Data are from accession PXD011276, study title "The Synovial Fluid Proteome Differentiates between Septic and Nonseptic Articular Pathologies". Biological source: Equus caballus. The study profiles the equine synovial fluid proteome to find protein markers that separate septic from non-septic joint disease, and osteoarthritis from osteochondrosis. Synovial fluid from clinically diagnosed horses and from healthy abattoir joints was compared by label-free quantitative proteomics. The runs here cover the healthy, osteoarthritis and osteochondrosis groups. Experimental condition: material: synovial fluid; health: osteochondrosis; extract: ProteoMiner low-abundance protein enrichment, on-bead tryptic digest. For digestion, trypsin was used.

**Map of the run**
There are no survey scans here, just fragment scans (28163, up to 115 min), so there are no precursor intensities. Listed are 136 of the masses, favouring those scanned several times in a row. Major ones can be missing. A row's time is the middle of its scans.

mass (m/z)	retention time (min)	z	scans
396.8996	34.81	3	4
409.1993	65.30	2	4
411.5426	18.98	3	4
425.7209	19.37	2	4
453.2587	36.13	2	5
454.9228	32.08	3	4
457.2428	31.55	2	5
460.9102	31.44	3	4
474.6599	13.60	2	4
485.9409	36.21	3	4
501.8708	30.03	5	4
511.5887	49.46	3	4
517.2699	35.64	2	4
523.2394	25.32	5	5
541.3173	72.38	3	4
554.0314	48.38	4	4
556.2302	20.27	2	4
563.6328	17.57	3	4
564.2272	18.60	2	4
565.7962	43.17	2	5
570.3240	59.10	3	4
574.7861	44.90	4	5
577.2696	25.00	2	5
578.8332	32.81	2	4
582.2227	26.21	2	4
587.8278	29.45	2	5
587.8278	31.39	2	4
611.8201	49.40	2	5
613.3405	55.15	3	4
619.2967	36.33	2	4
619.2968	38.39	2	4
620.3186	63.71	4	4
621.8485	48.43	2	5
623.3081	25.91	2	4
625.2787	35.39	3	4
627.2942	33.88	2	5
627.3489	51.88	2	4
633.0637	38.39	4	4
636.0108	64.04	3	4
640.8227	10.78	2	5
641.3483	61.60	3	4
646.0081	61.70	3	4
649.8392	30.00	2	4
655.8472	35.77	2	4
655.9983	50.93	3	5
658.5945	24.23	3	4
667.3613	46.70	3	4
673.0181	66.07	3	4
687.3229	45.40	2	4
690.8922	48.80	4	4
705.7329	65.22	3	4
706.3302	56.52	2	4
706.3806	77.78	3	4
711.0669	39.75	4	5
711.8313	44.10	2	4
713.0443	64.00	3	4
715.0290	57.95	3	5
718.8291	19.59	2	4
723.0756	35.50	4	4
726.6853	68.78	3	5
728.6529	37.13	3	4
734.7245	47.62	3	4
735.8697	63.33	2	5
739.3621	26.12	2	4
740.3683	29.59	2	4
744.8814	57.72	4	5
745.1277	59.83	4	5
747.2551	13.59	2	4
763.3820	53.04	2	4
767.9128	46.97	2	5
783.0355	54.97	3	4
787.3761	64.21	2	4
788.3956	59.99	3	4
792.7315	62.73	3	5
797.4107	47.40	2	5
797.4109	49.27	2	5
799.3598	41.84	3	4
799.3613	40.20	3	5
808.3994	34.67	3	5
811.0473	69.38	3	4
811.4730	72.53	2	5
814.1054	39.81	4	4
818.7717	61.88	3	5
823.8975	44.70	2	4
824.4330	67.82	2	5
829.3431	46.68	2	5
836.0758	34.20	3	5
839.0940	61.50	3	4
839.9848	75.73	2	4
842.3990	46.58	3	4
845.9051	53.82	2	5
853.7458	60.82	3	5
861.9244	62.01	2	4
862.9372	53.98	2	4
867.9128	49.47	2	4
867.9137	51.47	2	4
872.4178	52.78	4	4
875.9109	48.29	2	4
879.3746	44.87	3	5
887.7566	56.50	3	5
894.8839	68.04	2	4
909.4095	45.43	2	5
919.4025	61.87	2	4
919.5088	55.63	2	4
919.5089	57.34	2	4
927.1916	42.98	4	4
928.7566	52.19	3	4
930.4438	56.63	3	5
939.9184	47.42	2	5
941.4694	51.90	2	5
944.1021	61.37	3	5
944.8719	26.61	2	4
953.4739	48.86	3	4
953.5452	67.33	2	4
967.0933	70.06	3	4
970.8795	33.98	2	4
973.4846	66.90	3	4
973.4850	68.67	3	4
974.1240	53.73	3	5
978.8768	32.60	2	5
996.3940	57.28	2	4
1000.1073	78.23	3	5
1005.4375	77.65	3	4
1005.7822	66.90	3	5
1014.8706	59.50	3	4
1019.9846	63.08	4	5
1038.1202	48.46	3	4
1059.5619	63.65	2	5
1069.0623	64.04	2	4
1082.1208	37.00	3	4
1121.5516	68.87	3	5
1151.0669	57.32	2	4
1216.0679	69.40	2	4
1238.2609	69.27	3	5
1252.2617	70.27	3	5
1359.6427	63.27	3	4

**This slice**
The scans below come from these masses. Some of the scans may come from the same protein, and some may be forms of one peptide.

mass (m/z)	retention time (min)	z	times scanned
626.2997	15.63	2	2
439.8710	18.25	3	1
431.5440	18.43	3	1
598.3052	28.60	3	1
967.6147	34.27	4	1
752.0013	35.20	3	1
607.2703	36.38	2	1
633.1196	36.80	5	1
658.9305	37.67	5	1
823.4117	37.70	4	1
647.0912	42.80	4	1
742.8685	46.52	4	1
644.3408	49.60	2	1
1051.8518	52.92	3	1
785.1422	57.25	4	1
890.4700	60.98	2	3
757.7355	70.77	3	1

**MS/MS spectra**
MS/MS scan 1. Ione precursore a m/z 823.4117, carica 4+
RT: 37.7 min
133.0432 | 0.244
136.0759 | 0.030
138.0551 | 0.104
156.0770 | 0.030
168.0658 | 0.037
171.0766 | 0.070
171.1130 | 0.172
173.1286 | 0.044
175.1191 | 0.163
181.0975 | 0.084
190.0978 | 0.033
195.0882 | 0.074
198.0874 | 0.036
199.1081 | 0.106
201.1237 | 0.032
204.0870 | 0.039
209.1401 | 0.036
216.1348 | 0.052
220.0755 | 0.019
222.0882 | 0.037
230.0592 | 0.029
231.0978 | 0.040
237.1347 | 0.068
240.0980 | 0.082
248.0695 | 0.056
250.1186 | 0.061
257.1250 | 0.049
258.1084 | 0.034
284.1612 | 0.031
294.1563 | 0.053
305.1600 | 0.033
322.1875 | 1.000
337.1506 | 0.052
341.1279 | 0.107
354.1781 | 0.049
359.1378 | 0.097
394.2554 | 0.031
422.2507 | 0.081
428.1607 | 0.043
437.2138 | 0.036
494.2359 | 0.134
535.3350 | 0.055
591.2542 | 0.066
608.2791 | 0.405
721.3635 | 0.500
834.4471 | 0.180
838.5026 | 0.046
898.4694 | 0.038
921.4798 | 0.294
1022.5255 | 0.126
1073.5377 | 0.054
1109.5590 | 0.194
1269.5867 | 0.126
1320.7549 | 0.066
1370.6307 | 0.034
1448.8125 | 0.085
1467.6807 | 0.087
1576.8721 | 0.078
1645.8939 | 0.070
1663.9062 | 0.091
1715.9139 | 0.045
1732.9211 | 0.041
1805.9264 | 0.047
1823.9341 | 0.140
Labelled peaks: 175.1191 is y(1), 322.1875 is y(2), 437.2138 is y(3), 494.2359 is y(4), 608.2791 is y(5), 721.3635 is y(6), 834.4471 is y(7), 921.4798 is y(8), 1022.5255 is y(9), 1109.5590 is y(10), 1269.5867 is y(11), 1370.6307 is y(12), 1467.6807 is y(13), 422.2507 is b(4), 535.3350 is b(5), 838.5026 is b(7), 1320.7549 is b(12), 1448.8125 is b(13), 1576.8721 is b(14), 1663.9062 is b(15), 1823.9341 is b(16), 305.1600 is y(2)-NH3, 591.2542 is y(5)-NH3, 1645.8939 is b(15)-H2O, 1805.9264 is b(16)-H2O, 394.2554 is a(4), 171.1130 is internal PT-CO, 173.1286 is internal TV-CO, 181.0975 is internal PT-H2O, 195.0882 is internal GH, 199.1081 is internal PT, 201.1237 is internal TV, 209.1401 is internal HV-CO, 220.0755 is internal SC[Carbamidomethyl]-CO, 230.0592 is internal SC[Carbamidomethyl]-H2O, 237.1347 is internal HV, 248.0695 is internal SC[Carbamidomethyl], 257.1250 is internal QQ, 294.1563 is internal GHV, 341.1279 is internal C[Carbamidomethyl]PT-H2O, 359.1378 is internal C[Carbamidomethyl]PT, 133.0432 is C(cam) immonium
Suggested sequence: KGHVLFRPTVGQQQSC[Carbamidomethyl]PTC[Carbamidomethyl]STSLLNGDFR
Match confidence: confident, 99%
Next best: none in contention
From: Inter-alpha-trypsin inhibitor heavy chain H1 (ITIH1, A0A9L0S1S1)

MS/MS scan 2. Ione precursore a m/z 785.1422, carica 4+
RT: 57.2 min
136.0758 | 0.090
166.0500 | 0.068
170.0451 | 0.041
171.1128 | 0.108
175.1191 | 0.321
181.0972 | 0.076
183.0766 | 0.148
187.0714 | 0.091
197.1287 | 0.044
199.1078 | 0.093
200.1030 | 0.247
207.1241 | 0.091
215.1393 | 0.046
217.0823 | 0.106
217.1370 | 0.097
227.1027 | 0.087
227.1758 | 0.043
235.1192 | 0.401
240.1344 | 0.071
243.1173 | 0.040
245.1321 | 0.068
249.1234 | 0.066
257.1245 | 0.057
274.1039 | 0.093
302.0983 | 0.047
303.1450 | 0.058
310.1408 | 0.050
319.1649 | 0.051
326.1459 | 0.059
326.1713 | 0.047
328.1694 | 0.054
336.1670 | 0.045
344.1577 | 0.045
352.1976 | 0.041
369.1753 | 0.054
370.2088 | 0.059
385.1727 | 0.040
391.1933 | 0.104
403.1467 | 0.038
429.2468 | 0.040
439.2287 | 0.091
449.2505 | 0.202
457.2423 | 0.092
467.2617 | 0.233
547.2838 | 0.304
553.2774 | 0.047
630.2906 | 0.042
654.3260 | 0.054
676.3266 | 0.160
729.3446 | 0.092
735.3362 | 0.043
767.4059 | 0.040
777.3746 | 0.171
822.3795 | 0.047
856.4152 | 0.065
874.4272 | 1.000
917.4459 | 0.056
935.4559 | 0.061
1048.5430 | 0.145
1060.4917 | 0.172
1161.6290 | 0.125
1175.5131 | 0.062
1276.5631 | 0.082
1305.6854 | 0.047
Labelled peaks: 175.1191 is y(1), 391.1933 is y(3), 547.2838 is y(5), 676.3266 is y(6), 777.3746 is y(7), 874.4272 is y(8), 1060.4917 is y(10), 1175.5131 is y(11), 1276.5631 is y(12), 200.1030 is b(2), 257.1245 is b(3), 344.1577 is b(4), 457.2423 is b(5), 856.4152 is y(8)-H2O, 183.0766 is b(2)-NH3, 326.1459 is b(4)-H2O, 439.2287 is b(5)-H2O, 429.2468 is a(5), 171.1128 is internal PT-CO, 181.0972 is internal PT-H2O, 187.0714 is internal GE, 197.1287 is internal LT-H2O, 199.1078 is internal PT, 215.1393 is internal LT, 217.0823 is internal TD, 217.1370 is internal IM-CO, 227.1027 is internal PE, 227.1758 is internal IL, 245.1321 is internal IM, 274.1039 is internal TDG, 302.0983 is internal DGE, 326.1713 is internal PEV, 385.1727 is internal GEPT, 403.1467 is internal TDGE
Suggested sequence: AQGSLPEVSNHASILIMLTDGEPTEGVTDR
Match confidence: fairly confident, 90%
Next best: none in contention
From: Inter-alpha-trypsin inhibitor heavy chain H1 (ITIH1, A0A9L0S1S1)

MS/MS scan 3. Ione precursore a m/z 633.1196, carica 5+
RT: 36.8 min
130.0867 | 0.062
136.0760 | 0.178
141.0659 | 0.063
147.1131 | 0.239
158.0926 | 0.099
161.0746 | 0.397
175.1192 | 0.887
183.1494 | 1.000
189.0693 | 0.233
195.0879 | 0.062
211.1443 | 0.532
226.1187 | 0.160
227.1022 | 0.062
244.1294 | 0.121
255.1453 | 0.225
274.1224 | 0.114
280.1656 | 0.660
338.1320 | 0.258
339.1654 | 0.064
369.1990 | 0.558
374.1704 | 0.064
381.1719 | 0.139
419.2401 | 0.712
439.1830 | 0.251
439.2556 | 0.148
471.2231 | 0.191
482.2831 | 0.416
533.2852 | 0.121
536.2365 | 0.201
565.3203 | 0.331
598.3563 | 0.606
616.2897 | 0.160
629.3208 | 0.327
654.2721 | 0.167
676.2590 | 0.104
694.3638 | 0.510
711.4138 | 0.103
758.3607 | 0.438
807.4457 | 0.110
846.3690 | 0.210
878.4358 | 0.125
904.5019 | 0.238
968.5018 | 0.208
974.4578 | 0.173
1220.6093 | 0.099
Labelled peaks: 175.1192 is y(1), 369.1990 is y(3), 482.2831 is y(4), 629.3208 is y(5), 758.3607 is y(6), 968.5018 is y(8), 189.0693 is b(2), 676.2590 is b(6), 846.3690 is b(8), 974.4578 is b(9), 158.0926 is y(1)-NH3, 565.3203 is y(5)-CH4SO, 694.3638 is y(6)-CH4SO, 807.4457 is y(7)-CH4SO, 904.5019 is y(8)-CH4SO, 161.0746 is a(2), 439.1830 is internal PPED, 439.2556 is internal PIID, 654.2721 is internal PPEDSQ
Suggested sequence: GMEDKDGLKPIIDKPPEDSQPLEM[Oxidation]LGHR
Match confidence: fairly confident, 90%
Next best: none in contention
From: Inter-alpha-trypsin inhibitor heavy chain H1 (ITIH1, A0A9L0S1S1)

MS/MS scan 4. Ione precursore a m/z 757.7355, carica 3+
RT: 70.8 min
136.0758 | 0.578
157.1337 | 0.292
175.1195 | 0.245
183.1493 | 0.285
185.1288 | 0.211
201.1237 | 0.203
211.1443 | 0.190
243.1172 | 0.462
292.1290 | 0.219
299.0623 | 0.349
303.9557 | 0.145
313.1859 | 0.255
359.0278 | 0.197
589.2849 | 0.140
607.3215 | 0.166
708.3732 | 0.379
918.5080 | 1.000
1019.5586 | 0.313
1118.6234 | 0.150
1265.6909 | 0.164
Labelled peaks: 175.1195 is y(1), 607.3215 is y(5), 708.3732 is y(6), 918.5080 is y(8), 1019.5586 is y(9), 1118.6234 is y(10), 1265.6909 is y(11), 185.1288 is b(2), 313.1859 is b(3), 157.1337 is a(2), 183.1493 is internal PL-CO, 201.1237 is internal SL, 211.1443 is internal PL, 292.1290 is internal YQ, 136.0758 is Y immonium
Suggested sequence: ALQMSLAYQFVTPLTSMTIR
Match confidence: fairly confident, 90%
Next best: none in contention
From: Inter-alpha-trypsin inhibitor heavy chain H1 (ITIH1, A0A9L0S1S1)

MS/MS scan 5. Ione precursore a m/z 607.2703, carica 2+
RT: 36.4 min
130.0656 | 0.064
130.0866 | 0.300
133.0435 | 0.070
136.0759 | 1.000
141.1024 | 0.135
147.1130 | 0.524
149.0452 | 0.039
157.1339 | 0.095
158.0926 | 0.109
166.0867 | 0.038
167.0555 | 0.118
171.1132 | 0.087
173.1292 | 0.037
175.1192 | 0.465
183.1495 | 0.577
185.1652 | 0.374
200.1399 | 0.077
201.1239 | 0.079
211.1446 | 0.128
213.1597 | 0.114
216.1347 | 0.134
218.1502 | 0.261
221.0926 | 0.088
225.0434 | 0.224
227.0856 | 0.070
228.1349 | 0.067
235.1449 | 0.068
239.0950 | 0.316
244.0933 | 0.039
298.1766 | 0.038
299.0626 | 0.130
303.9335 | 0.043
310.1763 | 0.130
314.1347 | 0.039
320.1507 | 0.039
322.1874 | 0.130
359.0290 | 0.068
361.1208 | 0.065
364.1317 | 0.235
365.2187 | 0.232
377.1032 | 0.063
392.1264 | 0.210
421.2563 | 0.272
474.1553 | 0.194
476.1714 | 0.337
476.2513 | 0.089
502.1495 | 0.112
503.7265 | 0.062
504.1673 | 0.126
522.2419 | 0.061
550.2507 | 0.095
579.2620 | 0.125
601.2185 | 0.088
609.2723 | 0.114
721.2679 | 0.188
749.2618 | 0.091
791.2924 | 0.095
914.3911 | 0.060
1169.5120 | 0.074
Labelled peaks: -
Suggested sequence: no reliable match

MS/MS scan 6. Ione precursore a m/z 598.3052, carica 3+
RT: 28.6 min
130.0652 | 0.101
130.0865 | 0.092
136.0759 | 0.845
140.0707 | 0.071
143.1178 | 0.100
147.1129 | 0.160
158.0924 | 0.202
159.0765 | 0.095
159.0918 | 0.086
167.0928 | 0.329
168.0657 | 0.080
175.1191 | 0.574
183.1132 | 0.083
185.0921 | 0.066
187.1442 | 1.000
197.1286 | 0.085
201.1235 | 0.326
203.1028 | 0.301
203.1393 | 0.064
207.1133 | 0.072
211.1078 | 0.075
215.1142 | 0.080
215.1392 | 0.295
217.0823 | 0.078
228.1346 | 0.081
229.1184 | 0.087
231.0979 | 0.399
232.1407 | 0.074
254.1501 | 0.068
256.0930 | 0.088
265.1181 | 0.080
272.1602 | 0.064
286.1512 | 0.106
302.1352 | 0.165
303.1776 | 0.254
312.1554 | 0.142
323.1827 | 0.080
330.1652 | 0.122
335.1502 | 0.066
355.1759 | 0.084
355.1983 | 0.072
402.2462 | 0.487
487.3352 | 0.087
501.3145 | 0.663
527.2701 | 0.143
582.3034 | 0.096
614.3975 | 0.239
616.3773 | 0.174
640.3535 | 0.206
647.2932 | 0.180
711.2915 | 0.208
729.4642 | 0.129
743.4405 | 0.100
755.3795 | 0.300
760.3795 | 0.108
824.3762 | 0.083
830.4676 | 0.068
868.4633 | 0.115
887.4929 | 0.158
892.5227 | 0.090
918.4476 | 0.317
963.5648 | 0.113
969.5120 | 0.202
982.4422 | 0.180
Labelled peaks: 175.1191 is y(1), 232.1407 is y(2), 303.1776 is y(3), 402.2462 is y(4), 501.3145 is y(5), 614.3975 is y(6), 743.4405 is y(7), 830.4676 is y(8), 887.4929 is y(9), 323.1827 is b(2), 158.0924 is y(1)-NH3, 215.1142 is y(2)-NH3, 286.1512 is y(3)-NH3, 167.0928 is a(1), 228.1346 is internal VAG, 312.1554 is internal SEI-H2O, 330.1652 is internal SEI, 136.0759 is Y immonium
Suggested sequence: [Carbamidomethyl]-HKQYYEGSEIVVAGR
Match confidence: tentative, 55%
Next best: H[Carbamidomethyl]KQYYEGSEIVVAGR, doubtful, 10%; HK[Carbamidomethyl]QYYEGSEIVVAGR, doubtful, 5%
The doubt is over which residue is modified.
From: Inter-alpha-trypsin inhibitor heavy chain H1 (ITIH1, A0A9L0S1S1), if the peptide is right

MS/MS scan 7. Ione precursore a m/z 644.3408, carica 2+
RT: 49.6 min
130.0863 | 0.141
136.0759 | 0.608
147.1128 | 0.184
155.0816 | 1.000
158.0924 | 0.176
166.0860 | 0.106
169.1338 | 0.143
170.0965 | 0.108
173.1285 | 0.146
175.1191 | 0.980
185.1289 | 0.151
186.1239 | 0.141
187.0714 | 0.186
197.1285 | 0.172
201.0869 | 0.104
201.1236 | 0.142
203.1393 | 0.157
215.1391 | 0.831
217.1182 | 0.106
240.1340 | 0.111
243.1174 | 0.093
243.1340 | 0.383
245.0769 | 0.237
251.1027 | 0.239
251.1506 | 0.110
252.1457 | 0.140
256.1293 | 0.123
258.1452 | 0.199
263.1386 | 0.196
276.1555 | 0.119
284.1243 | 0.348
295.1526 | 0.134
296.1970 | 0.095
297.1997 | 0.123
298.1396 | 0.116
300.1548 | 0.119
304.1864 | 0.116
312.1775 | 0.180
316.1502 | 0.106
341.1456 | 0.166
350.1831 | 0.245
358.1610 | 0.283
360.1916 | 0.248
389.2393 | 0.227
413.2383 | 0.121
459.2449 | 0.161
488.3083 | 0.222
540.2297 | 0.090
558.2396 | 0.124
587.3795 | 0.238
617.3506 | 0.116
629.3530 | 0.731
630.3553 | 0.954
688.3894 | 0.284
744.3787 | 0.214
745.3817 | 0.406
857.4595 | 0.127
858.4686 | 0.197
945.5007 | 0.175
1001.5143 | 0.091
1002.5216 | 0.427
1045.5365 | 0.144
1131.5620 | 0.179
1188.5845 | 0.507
Labelled peaks: 147.1128 is y(1), 276.1555 is y(2), 389.2393 is y(3), 488.3083 is y(4), 617.3506 is y(5), 688.3894 is y(6), 1045.5365 is y(9), 243.1340 is b(2), 358.1610 is b(3), 130.0863 is y(1)-NH3, 258.1452 is y(2)-H2O, 215.1391 is a(2), 300.1548 is internal AEV, 413.2383 is internal LAEV
Suggested sequence: LEDELAEVLEK
Match confidence: confident, 99%
Next best: none in contention
From: Chromogranin-A (CHGA, Q9XS63)

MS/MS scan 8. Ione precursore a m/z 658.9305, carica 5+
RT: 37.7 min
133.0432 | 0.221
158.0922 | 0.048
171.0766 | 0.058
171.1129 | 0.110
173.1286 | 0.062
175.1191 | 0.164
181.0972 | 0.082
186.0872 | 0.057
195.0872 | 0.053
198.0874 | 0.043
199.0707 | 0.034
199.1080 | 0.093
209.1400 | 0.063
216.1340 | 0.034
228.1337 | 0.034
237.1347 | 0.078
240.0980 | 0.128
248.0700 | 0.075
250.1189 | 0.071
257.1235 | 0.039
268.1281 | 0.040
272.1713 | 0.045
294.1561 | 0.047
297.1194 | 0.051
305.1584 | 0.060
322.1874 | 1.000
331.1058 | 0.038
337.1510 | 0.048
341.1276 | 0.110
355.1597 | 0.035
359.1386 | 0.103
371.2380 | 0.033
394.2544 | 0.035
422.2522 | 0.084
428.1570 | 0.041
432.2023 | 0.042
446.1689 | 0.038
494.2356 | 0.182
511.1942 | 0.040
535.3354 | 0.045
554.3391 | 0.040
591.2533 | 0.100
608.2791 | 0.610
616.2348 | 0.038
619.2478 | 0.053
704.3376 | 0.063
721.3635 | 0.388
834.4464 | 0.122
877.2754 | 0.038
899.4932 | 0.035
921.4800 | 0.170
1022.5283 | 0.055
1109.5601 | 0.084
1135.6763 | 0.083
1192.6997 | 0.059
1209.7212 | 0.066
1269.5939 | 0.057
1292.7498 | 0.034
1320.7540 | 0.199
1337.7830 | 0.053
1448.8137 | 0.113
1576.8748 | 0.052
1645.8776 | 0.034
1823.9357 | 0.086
Same neutral mass as scan 1, in a different charge state and at about the same time. The peaks in common include that scan's y(4), y(5), y(6), y(7), y(8), y(9), y(10) and y(11).
Labelled peaks: 175.1191 is y(1), 322.1874 is y(2), 494.2356 is y(4), 608.2791 is y(5), 721.3635 is y(6), 834.4464 is y(7), 921.4800 is y(8), 1022.5283 is y(9), 1109.5601 is y(10), 1269.5939 is y(11), 422.2522 is b(4), 535.3354 is b(5), 1135.6763 is b(10), 1192.6997 is b(11), 1320.7540 is b(12), 1448.8137 is b(13), 1576.8748 is b(14), 1823.9357 is b(16), 158.0922 is y(1)-NH3, 305.1584 is y(2)-NH3, 591.2533 is y(5)-NH3, 704.3376 is y(6)-NH3, 394.2544 is a(4), 171.1129 is internal PT-CO, 181.0972 is internal PT-H2O, 186.0872 is internal GQ, 195.0872 is internal GH, 199.1080 is internal PT, 209.1400 is internal HV-CO, 228.1337 is internal LN, 237.1347 is internal HV, 248.0700 is internal SC[Carbamidomethyl], 257.1235 is internal QQ, 294.1561 is internal GHV, 341.1276 is internal C[Carbamidomethyl]PT-H2O, 359.1386 is internal C[Carbamidomethyl]PT, 446.1689 is internal SC[Carbamidomethyl]PT, 133.0432 is C(cam) immonium
Suggested sequence: KGHVLFRPTVGQQQSC[Carbamidomethyl]PTC[Carbamidomethyl]STSLLNGDFR
Match confidence: confident, 99%
Next best: none in contention
From: Inter-alpha-trypsin inhibitor heavy chain H1 (ITIH1, A0A9L0S1S1)

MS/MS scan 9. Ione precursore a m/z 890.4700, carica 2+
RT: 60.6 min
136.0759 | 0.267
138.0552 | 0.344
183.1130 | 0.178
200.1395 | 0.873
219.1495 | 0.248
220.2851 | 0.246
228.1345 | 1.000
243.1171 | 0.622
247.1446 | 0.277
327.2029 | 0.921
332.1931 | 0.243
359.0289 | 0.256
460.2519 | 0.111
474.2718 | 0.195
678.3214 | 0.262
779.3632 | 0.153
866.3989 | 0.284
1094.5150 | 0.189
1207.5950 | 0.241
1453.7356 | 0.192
Labelled peaks: 332.1931 is y(3), 460.2519 is y(4), 678.3214 is y(6), 866.3989 is y(8), 1094.5150 is y(10), 1207.5950 is y(11), 1453.7356 is y(13), 228.1345 is b(2), 327.2029 is b(3), 474.2718 is b(4), 200.1395 is a(2), 219.1495 is internal VF-CO, 247.1446 is internal VF
Suggested sequence: NLVFVIDISTSMQGQK
Match confidence: confident, 99%
Next best: none in contention
From: Inter-alpha-trypsin inhibitor heavy chain H1 (ITIH1, A0A9L0S1S1)

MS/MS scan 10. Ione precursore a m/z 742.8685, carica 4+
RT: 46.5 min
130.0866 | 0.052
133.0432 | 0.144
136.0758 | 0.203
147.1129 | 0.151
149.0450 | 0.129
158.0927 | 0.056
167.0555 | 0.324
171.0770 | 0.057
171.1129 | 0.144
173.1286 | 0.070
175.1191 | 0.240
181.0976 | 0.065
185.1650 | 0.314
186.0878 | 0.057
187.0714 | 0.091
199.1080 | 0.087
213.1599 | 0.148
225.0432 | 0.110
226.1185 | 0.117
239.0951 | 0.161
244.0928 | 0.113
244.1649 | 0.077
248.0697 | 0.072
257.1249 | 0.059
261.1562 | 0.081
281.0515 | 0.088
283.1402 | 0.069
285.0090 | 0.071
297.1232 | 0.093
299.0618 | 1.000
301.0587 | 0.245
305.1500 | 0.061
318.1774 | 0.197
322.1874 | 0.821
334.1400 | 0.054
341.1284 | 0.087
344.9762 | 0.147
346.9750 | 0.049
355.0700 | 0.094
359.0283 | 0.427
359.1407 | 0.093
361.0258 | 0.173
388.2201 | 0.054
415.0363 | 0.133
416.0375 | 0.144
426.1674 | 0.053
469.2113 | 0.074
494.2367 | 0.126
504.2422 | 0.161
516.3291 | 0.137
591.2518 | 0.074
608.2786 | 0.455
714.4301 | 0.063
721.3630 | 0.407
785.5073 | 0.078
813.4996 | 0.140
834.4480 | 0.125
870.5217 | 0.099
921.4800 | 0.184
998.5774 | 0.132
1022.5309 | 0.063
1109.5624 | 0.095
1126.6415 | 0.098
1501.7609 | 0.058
Compared with scan 8, the neutral mass is about 322.17 Da lighter. Shared peaks include scan 8's y(2), y(4), y(5), y(6), y(7), y(8), y(9) and y(10). Moved by the same mass: scan 8's b(5) to 213.1599 (b(2) here), b(10) to 813.4996 (b(7) here), b(11) to 870.5217 (b(8) here), b(12) to 998.5774 (b(9) here), b(13) to 1126.6415 (b(10) here).
Labelled peaks: 175.1191 is y(1), 322.1874 is y(2), 494.2367 is y(4), 608.2786 is y(5), 721.3630 is y(6), 834.4480 is y(7), 921.4800 is y(8), 1022.5309 is y(9), 1109.5624 is y(10), 213.1599 is b(2), 516.3291 is b(4), 714.4301 is b(6), 813.4996 is b(7), 870.5217 is b(8), 998.5774 is b(9), 1126.6415 is b(10), 1501.7609 is b(13), 158.0927 is y(1)-NH3, 591.2518 is y(5)-NH3, 185.1650 is a(2), 785.5073 is a(7), 341.1284 is internal C[Carbamidomethyl]PT-H2O, 359.1407 is internal C[Carbamidomethyl]PT, 133.0432 is C(cam) immonium
Suggested sequence: VLFRPTVGQQQSC[Carbamidomethyl]PTC[Carbamidomethyl]STSLLNGDFR
Match confidence: confident, 99%
Next best: none in contention
From: Inter-alpha-trypsin inhibitor heavy chain H1 (ITIH1, A0A9L0S1S1)

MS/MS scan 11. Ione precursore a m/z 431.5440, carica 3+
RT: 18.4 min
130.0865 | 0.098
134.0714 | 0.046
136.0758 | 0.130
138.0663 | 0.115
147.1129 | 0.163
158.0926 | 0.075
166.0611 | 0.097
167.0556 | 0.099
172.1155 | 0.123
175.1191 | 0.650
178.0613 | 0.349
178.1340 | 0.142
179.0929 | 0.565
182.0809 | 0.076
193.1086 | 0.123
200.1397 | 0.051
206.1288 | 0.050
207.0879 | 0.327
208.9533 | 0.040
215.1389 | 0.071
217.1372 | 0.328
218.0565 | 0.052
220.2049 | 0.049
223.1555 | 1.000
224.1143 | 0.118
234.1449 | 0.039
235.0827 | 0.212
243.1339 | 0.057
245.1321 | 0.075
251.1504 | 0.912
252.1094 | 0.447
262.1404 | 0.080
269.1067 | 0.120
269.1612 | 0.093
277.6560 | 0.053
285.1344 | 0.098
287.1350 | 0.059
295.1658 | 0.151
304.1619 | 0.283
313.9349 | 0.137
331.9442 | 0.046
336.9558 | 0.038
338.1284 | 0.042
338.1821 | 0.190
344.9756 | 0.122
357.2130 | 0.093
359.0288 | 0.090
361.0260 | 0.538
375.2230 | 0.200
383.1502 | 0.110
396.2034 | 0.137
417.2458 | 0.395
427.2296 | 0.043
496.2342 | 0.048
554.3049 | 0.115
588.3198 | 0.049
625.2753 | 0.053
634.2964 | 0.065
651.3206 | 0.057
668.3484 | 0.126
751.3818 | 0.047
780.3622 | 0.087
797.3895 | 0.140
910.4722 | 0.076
Labelled peaks: 175.1191 is y(1), 304.1619 is y(2), 417.2458 is y(3), 554.3049 is y(4), 277.6560 is y(4)++, 668.3484 is y(5), 797.3895 is y(6), 910.4722 is y(7), 252.1094 is b(2), 383.1502 is b(3), 496.2342 is b(4), 625.2753 is b(5), 158.0926 is y(1)-NH3, 287.1350 is y(2)-NH3, 651.3206 is y(5)-NH3, 780.3622 is y(6)-NH3, 224.1143 is a(2)
Suggested sequence: [Carbamidomethyl]-GHMLENHIER
Match confidence: tentative, 45%
Next best: GH[Carbamidomethyl]MLENHIER, doubtful, 25%
The doubt is over which residue is modified.
From: Inter-alpha-trypsin inhibitor heavy chain H1 (ITIH1, A0A9L0S1S1), if the peptide is right

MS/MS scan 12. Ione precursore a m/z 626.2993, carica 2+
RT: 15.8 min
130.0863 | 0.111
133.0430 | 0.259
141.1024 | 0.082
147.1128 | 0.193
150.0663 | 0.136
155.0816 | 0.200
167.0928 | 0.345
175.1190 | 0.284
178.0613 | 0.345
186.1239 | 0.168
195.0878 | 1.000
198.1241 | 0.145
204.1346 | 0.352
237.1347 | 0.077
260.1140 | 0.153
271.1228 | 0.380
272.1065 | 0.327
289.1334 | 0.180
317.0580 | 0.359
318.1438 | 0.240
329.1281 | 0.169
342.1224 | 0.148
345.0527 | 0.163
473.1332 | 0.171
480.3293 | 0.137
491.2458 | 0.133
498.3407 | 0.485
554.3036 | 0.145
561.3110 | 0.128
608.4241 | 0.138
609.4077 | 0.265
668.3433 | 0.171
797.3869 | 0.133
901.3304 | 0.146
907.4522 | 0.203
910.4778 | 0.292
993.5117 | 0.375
Labelled peaks: 175.1190 is y(1), 554.3036 is y(4), 668.3433 is y(5), 797.3869 is y(6), 910.4778 is y(7), 195.0878 is b(2), 342.1224 is b(3), 993.5117 is y(8)-CH4SO, 167.0928 is a(2)
Suggested sequence: GHM[Oxidation]LENHIER
Match confidence: confident, 99%
Next best: none in contention
From: Inter-alpha-trypsin inhibitor heavy chain H1 (ITIH1, A0A9L0S1S1)

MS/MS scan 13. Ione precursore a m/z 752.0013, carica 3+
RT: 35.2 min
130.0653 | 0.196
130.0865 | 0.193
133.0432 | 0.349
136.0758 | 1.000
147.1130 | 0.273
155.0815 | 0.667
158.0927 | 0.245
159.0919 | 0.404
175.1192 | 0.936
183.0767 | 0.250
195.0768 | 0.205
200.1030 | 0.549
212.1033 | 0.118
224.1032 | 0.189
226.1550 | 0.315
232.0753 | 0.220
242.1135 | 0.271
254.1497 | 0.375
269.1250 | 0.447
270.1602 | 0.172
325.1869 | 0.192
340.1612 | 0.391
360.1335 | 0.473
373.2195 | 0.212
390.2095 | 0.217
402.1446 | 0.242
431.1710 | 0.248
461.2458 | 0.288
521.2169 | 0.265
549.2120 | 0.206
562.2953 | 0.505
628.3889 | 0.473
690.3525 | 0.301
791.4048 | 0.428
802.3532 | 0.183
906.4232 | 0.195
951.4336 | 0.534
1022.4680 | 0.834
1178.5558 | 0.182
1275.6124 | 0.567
Labelled peaks: 175.1192 is y(1), 390.2095 is y(4), 461.2458 is y(5), 562.2953 is y(6), 690.3525 is y(7), 791.4048 is y(8), 951.4336 is y(9), 1022.4680 is y(10), 1178.5558 is y(12), 1275.6124 is y(13), 200.1030 is b(2), 360.1335 is b(3), 431.1710 is b(4), 158.0927 is y(1)-NH3, 183.0767 is b(2)-NH3, 155.0815 is internal PG, 224.1032 is internal PGS-H2O, 232.0753 is internal C[Carbamidomethyl]A, 242.1135 is internal PGS, 254.1497 is internal PGV, 325.1869 is internal PGVA, 402.1446 is internal PGSC[Carbamidomethyl], 549.2120 is internal PGSC[Carbamidomethyl]F, 133.0432 is C(cam) immonium
Suggested sequence: AQC[Carbamidomethyl]APGSC[Carbamidomethyl]FPGVAC[Carbamidomethyl]TQTASGAR
Match confidence: confident, 99%
Next best: none in contention
From: Cartilage oligomeric matrix protein (COMP, F6U3D3)

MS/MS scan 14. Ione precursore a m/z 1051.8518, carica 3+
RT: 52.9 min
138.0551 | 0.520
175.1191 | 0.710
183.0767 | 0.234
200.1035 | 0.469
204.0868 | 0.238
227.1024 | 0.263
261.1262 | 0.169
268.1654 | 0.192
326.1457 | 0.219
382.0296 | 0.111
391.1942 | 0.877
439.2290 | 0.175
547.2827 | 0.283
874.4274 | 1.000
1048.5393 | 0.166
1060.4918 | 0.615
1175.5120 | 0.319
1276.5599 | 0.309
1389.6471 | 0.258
Compared with scan 2, the neutral mass is about 15.99 Da heavier. Recurring here: scan 2's b(2), y(1), y(3), y(5), y(8), y(10), y(11) and y(12).
Labelled peaks: 175.1191 is y(1), 391.1942 is y(3), 547.2827 is y(5), 874.4274 is y(8), 1060.4918 is y(10), 1175.5120 is y(11), 1276.5599 is y(12), 1389.6471 is y(13), 200.1035 is b(2), 183.0767 is b(2)-NH3, 326.1457 is b(4)-H2O, 439.2290 is b(5)-H2O, 227.1024 is internal PE, 261.1262 is internal IM[Oxidation]
Suggested sequence: AQGSLPEVSNHASILIM[Oxidation]LTDGEPTEGVTDR
Match confidence: fairly confident, 90%
Next best: none in contention
From: Inter-alpha-trypsin inhibitor heavy chain H1 (ITIH1, A0A9L0S1S1)

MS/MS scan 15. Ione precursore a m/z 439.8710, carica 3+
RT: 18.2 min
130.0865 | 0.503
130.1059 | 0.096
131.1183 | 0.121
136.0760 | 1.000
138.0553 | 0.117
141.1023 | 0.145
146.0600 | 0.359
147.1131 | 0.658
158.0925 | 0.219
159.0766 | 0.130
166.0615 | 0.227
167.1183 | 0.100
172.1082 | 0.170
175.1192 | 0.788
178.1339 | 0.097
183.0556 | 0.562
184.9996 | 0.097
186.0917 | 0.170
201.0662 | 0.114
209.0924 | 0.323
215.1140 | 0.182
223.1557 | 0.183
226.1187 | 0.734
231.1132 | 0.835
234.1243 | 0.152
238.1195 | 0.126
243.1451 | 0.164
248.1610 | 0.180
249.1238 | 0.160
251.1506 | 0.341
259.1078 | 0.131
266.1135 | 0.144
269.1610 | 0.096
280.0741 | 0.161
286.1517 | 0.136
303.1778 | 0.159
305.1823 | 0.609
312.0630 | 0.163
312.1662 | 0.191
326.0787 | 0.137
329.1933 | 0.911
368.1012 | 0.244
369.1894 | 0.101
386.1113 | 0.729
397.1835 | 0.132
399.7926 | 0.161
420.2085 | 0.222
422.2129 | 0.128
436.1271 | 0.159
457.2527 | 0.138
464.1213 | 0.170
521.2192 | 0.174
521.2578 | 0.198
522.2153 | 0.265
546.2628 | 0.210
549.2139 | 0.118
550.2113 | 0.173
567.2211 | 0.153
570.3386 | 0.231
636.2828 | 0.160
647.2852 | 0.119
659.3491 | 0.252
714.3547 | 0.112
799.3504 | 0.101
Labelled peaks: 147.1131 is y(1), 248.1610 is y(2), 305.1823 is y(3), 420.2085 is y(4), 521.2578 is y(5), 636.2828 is y(6), 799.3504 is y(7), 130.0865 is y(1)-NH3, 259.1078 is b(2)-H2O, 249.1238 is a(2), 136.0760 is Y immonium
Suggested sequence: EFNKYDTDGTK
Match confidence: confident, 99%
Next best: none in contention
From: Actin-related protein 3B-like protein (K9K2D8)

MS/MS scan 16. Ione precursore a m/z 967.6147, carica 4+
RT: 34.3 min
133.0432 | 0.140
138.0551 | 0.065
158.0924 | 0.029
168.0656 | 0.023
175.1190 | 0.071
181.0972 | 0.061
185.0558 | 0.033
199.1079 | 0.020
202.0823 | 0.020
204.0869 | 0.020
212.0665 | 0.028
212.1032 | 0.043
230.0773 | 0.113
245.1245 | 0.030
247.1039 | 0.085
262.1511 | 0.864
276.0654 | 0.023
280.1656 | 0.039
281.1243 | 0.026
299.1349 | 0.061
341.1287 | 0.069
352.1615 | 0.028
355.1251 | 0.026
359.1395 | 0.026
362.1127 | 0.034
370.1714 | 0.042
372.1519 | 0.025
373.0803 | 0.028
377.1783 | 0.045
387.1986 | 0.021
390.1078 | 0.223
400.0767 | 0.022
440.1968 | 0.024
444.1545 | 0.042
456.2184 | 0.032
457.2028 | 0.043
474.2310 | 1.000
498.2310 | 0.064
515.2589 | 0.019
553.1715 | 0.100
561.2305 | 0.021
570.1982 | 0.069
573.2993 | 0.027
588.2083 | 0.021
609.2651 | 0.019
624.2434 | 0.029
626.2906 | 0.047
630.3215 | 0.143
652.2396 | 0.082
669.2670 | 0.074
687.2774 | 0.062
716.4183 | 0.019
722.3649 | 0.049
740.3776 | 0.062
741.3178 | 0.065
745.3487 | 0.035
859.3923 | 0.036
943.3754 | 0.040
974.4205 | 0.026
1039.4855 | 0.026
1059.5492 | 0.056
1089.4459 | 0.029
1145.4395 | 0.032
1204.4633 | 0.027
Labelled peaks: 175.1190 is y(1), 262.1511 is y(2), 377.1783 is y(3), 474.2310 is y(4), 573.2993 is y(5), 630.3215 is y(6), 745.3487 is y(7), 859.3923 is y(8), 974.4205 is y(9), 1089.4459 is y(10), 1204.4633 is y(11), 230.0773 is b(2), 390.1078 is b(3), 588.2083 is b(5), 687.2774 is b(6), 158.0924 is y(1)-NH3, 245.1245 is y(2)-NH3, 456.2184 is y(4)-H2O, 457.2028 is y(4)-NH3, 212.0665 is b(2)-H2O, 373.0803 is b(3)-NH3, 570.1982 is b(5)-H2O, 669.2670 is b(6)-H2O, 202.0823 is a(2), 362.1127 is a(3), 181.0972 is internal PT-H2O, 199.1079 is internal PT, 212.1032 is internal PN, 276.0654 is internal C[Carbamidomethyl]D, 281.1243 is internal PNS-H2O, 299.1349 is internal PNS, 341.1287 is internal C[Carbamidomethyl]PT-H2O, 359.1395 is internal C[Carbamidomethyl]PT, 370.1714 is internal PNSA, 372.1519 is internal QQD, 498.2310 is internal PNSAQ, 626.2906 is internal PNSAQQ, 133.0432 is C(cam) immonium
Suggested sequence: DNC[Carbamidomethyl]PTVPNSAQQDSDSDGQGDAC[Carbamidomethyl]DEDDDNDGVPDSR
Match confidence: fairly confident, 90%
Next best: none in contention
From: Cartilage oligomeric matrix protein (COMP, F6U3D3)

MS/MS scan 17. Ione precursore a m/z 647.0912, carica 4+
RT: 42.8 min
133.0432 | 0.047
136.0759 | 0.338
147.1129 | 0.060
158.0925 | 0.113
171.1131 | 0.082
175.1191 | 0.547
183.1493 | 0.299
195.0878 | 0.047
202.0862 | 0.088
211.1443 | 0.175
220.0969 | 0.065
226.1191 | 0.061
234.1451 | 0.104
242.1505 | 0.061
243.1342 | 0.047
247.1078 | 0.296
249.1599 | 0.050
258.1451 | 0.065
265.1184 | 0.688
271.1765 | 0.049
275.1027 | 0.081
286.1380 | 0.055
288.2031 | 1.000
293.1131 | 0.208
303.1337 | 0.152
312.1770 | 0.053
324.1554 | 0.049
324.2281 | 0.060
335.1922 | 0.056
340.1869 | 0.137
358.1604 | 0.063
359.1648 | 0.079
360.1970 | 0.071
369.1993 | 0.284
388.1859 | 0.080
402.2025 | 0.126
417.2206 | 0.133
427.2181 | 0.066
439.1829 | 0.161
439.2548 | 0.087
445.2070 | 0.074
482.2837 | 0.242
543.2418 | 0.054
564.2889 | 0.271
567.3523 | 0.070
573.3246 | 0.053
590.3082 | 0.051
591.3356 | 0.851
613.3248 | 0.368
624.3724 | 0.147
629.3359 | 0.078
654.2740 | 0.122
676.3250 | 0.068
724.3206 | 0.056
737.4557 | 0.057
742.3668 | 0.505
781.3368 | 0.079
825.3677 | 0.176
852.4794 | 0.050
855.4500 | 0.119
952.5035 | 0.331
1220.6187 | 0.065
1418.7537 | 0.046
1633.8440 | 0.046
Relative to scan 3, the neutral mass is about 576.23 Da lighter. Shared peaks include scan 3's y(1), y(3) and y(4).
Labelled peaks: 175.1191 is y(1), 312.1770 is y(2), 369.1993 is y(3), 482.2837 is y(4), 613.3248 is y(5), 742.3668 is y(6), 855.4500 is y(7), 952.5035 is y(8), 286.1380 is b(3), 624.3724 is b(6), 737.4557 is b(7), 852.4794 is b(8), 1418.7537 is b(13), 1633.8440 is b(15), 158.0925 is y(1)-NH3, 258.1451 is a(3), 324.1554 is internal PPE, 324.2281 is internal PII, 340.1869 is internal PLE, 439.1829 is internal PPED, 439.2548 is internal PIID, 567.3523 is internal PIIDK, 654.2740 is internal PPEDSQ
Suggested sequence: DGLKPIIDKPPEDSQPLEMLGHR
Match confidence: confident, 99%
Next best: none in contention
From: Inter-alpha-trypsin inhibitor heavy chain H1 (ITIH1, A0A9L0S1S1)

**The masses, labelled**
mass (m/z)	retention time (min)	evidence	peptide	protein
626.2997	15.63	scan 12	GHM[Oxidation]LENHIER	ITIH1
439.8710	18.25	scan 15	EFNKYDTDGTK	Actin-related protein 3B-like protein (K9K2D8)
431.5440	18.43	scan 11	[Carbamidomethyl]-GHMLENHIER (only a guess)	ITIH1, if the peptide is right
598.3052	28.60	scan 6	[Carbamidomethyl]-HKQYYEGSEIVVAGR (uncertain)	ITIH1, if the peptide is right
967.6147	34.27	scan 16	DNC[Carbamidomethyl]PTVPNSAQQDSDSDGQGDAC[Carbamidomethyl]DEDDDNDGVPDSR	COMP
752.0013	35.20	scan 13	AQC[Carbamidomethyl]APGSC[Carbamidomethyl]FPGVAC[Carbamidomethyl]TQTASGAR	COMP
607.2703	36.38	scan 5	no label	-
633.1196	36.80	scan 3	GMEDKDGLKPIIDKPPEDSQPLEM[Oxidation]LGHR	ITIH1
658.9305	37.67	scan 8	KGHVLFRPTVGQQQSC[Carbamidomethyl]PTC[Carbamidomethyl]STSLLNGDFR	ITIH1
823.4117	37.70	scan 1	KGHVLFRPTVGQQQSC[Carbamidomethyl]PTC[Carbamidomethyl]STSLLNGDFR	ITIH1
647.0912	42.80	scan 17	DGLKPIIDKPPEDSQPLEMLGHR	ITIH1
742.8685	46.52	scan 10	VLFRPTVGQQQSC[Carbamidomethyl]PTC[Carbamidomethyl]STSLLNGDFR	ITIH1
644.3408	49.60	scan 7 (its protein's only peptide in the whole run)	LEDELAEVLEK	CHGA (rests on one peptide)
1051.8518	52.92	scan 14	AQGSLPEVSNHASILIM[Oxidation]LTDGEPTEGVTDR	ITIH1
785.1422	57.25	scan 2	AQGSLPEVSNHASILIMLTDGEPTEGVTDR	ITIH1
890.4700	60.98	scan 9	NLVFVIDISTSMQGQK	ITIH1
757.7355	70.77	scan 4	ALQMSLAYQFVTPLTSMTIR	ITIH1

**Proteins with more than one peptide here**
- Scans 1, 2, 3, 4, 8, 9, 10, 12, 14 and 17: 8 peptides of Inter-alpha-trypsin inhibitor heavy chain H1 (ITIH1, A0A9L0S1S1). These scans cover residues 228-256, 291-306, 383-412, 554-563 and 592-639 of its 908 residues. Scans 6 and 11 may belong here too.
- Scans 13 and 16: 2 peptides of Cartilage oligomeric matrix protein (COMP, F6U3D3). These scans cover residues 93-114 and 450-485 of its 761 residues.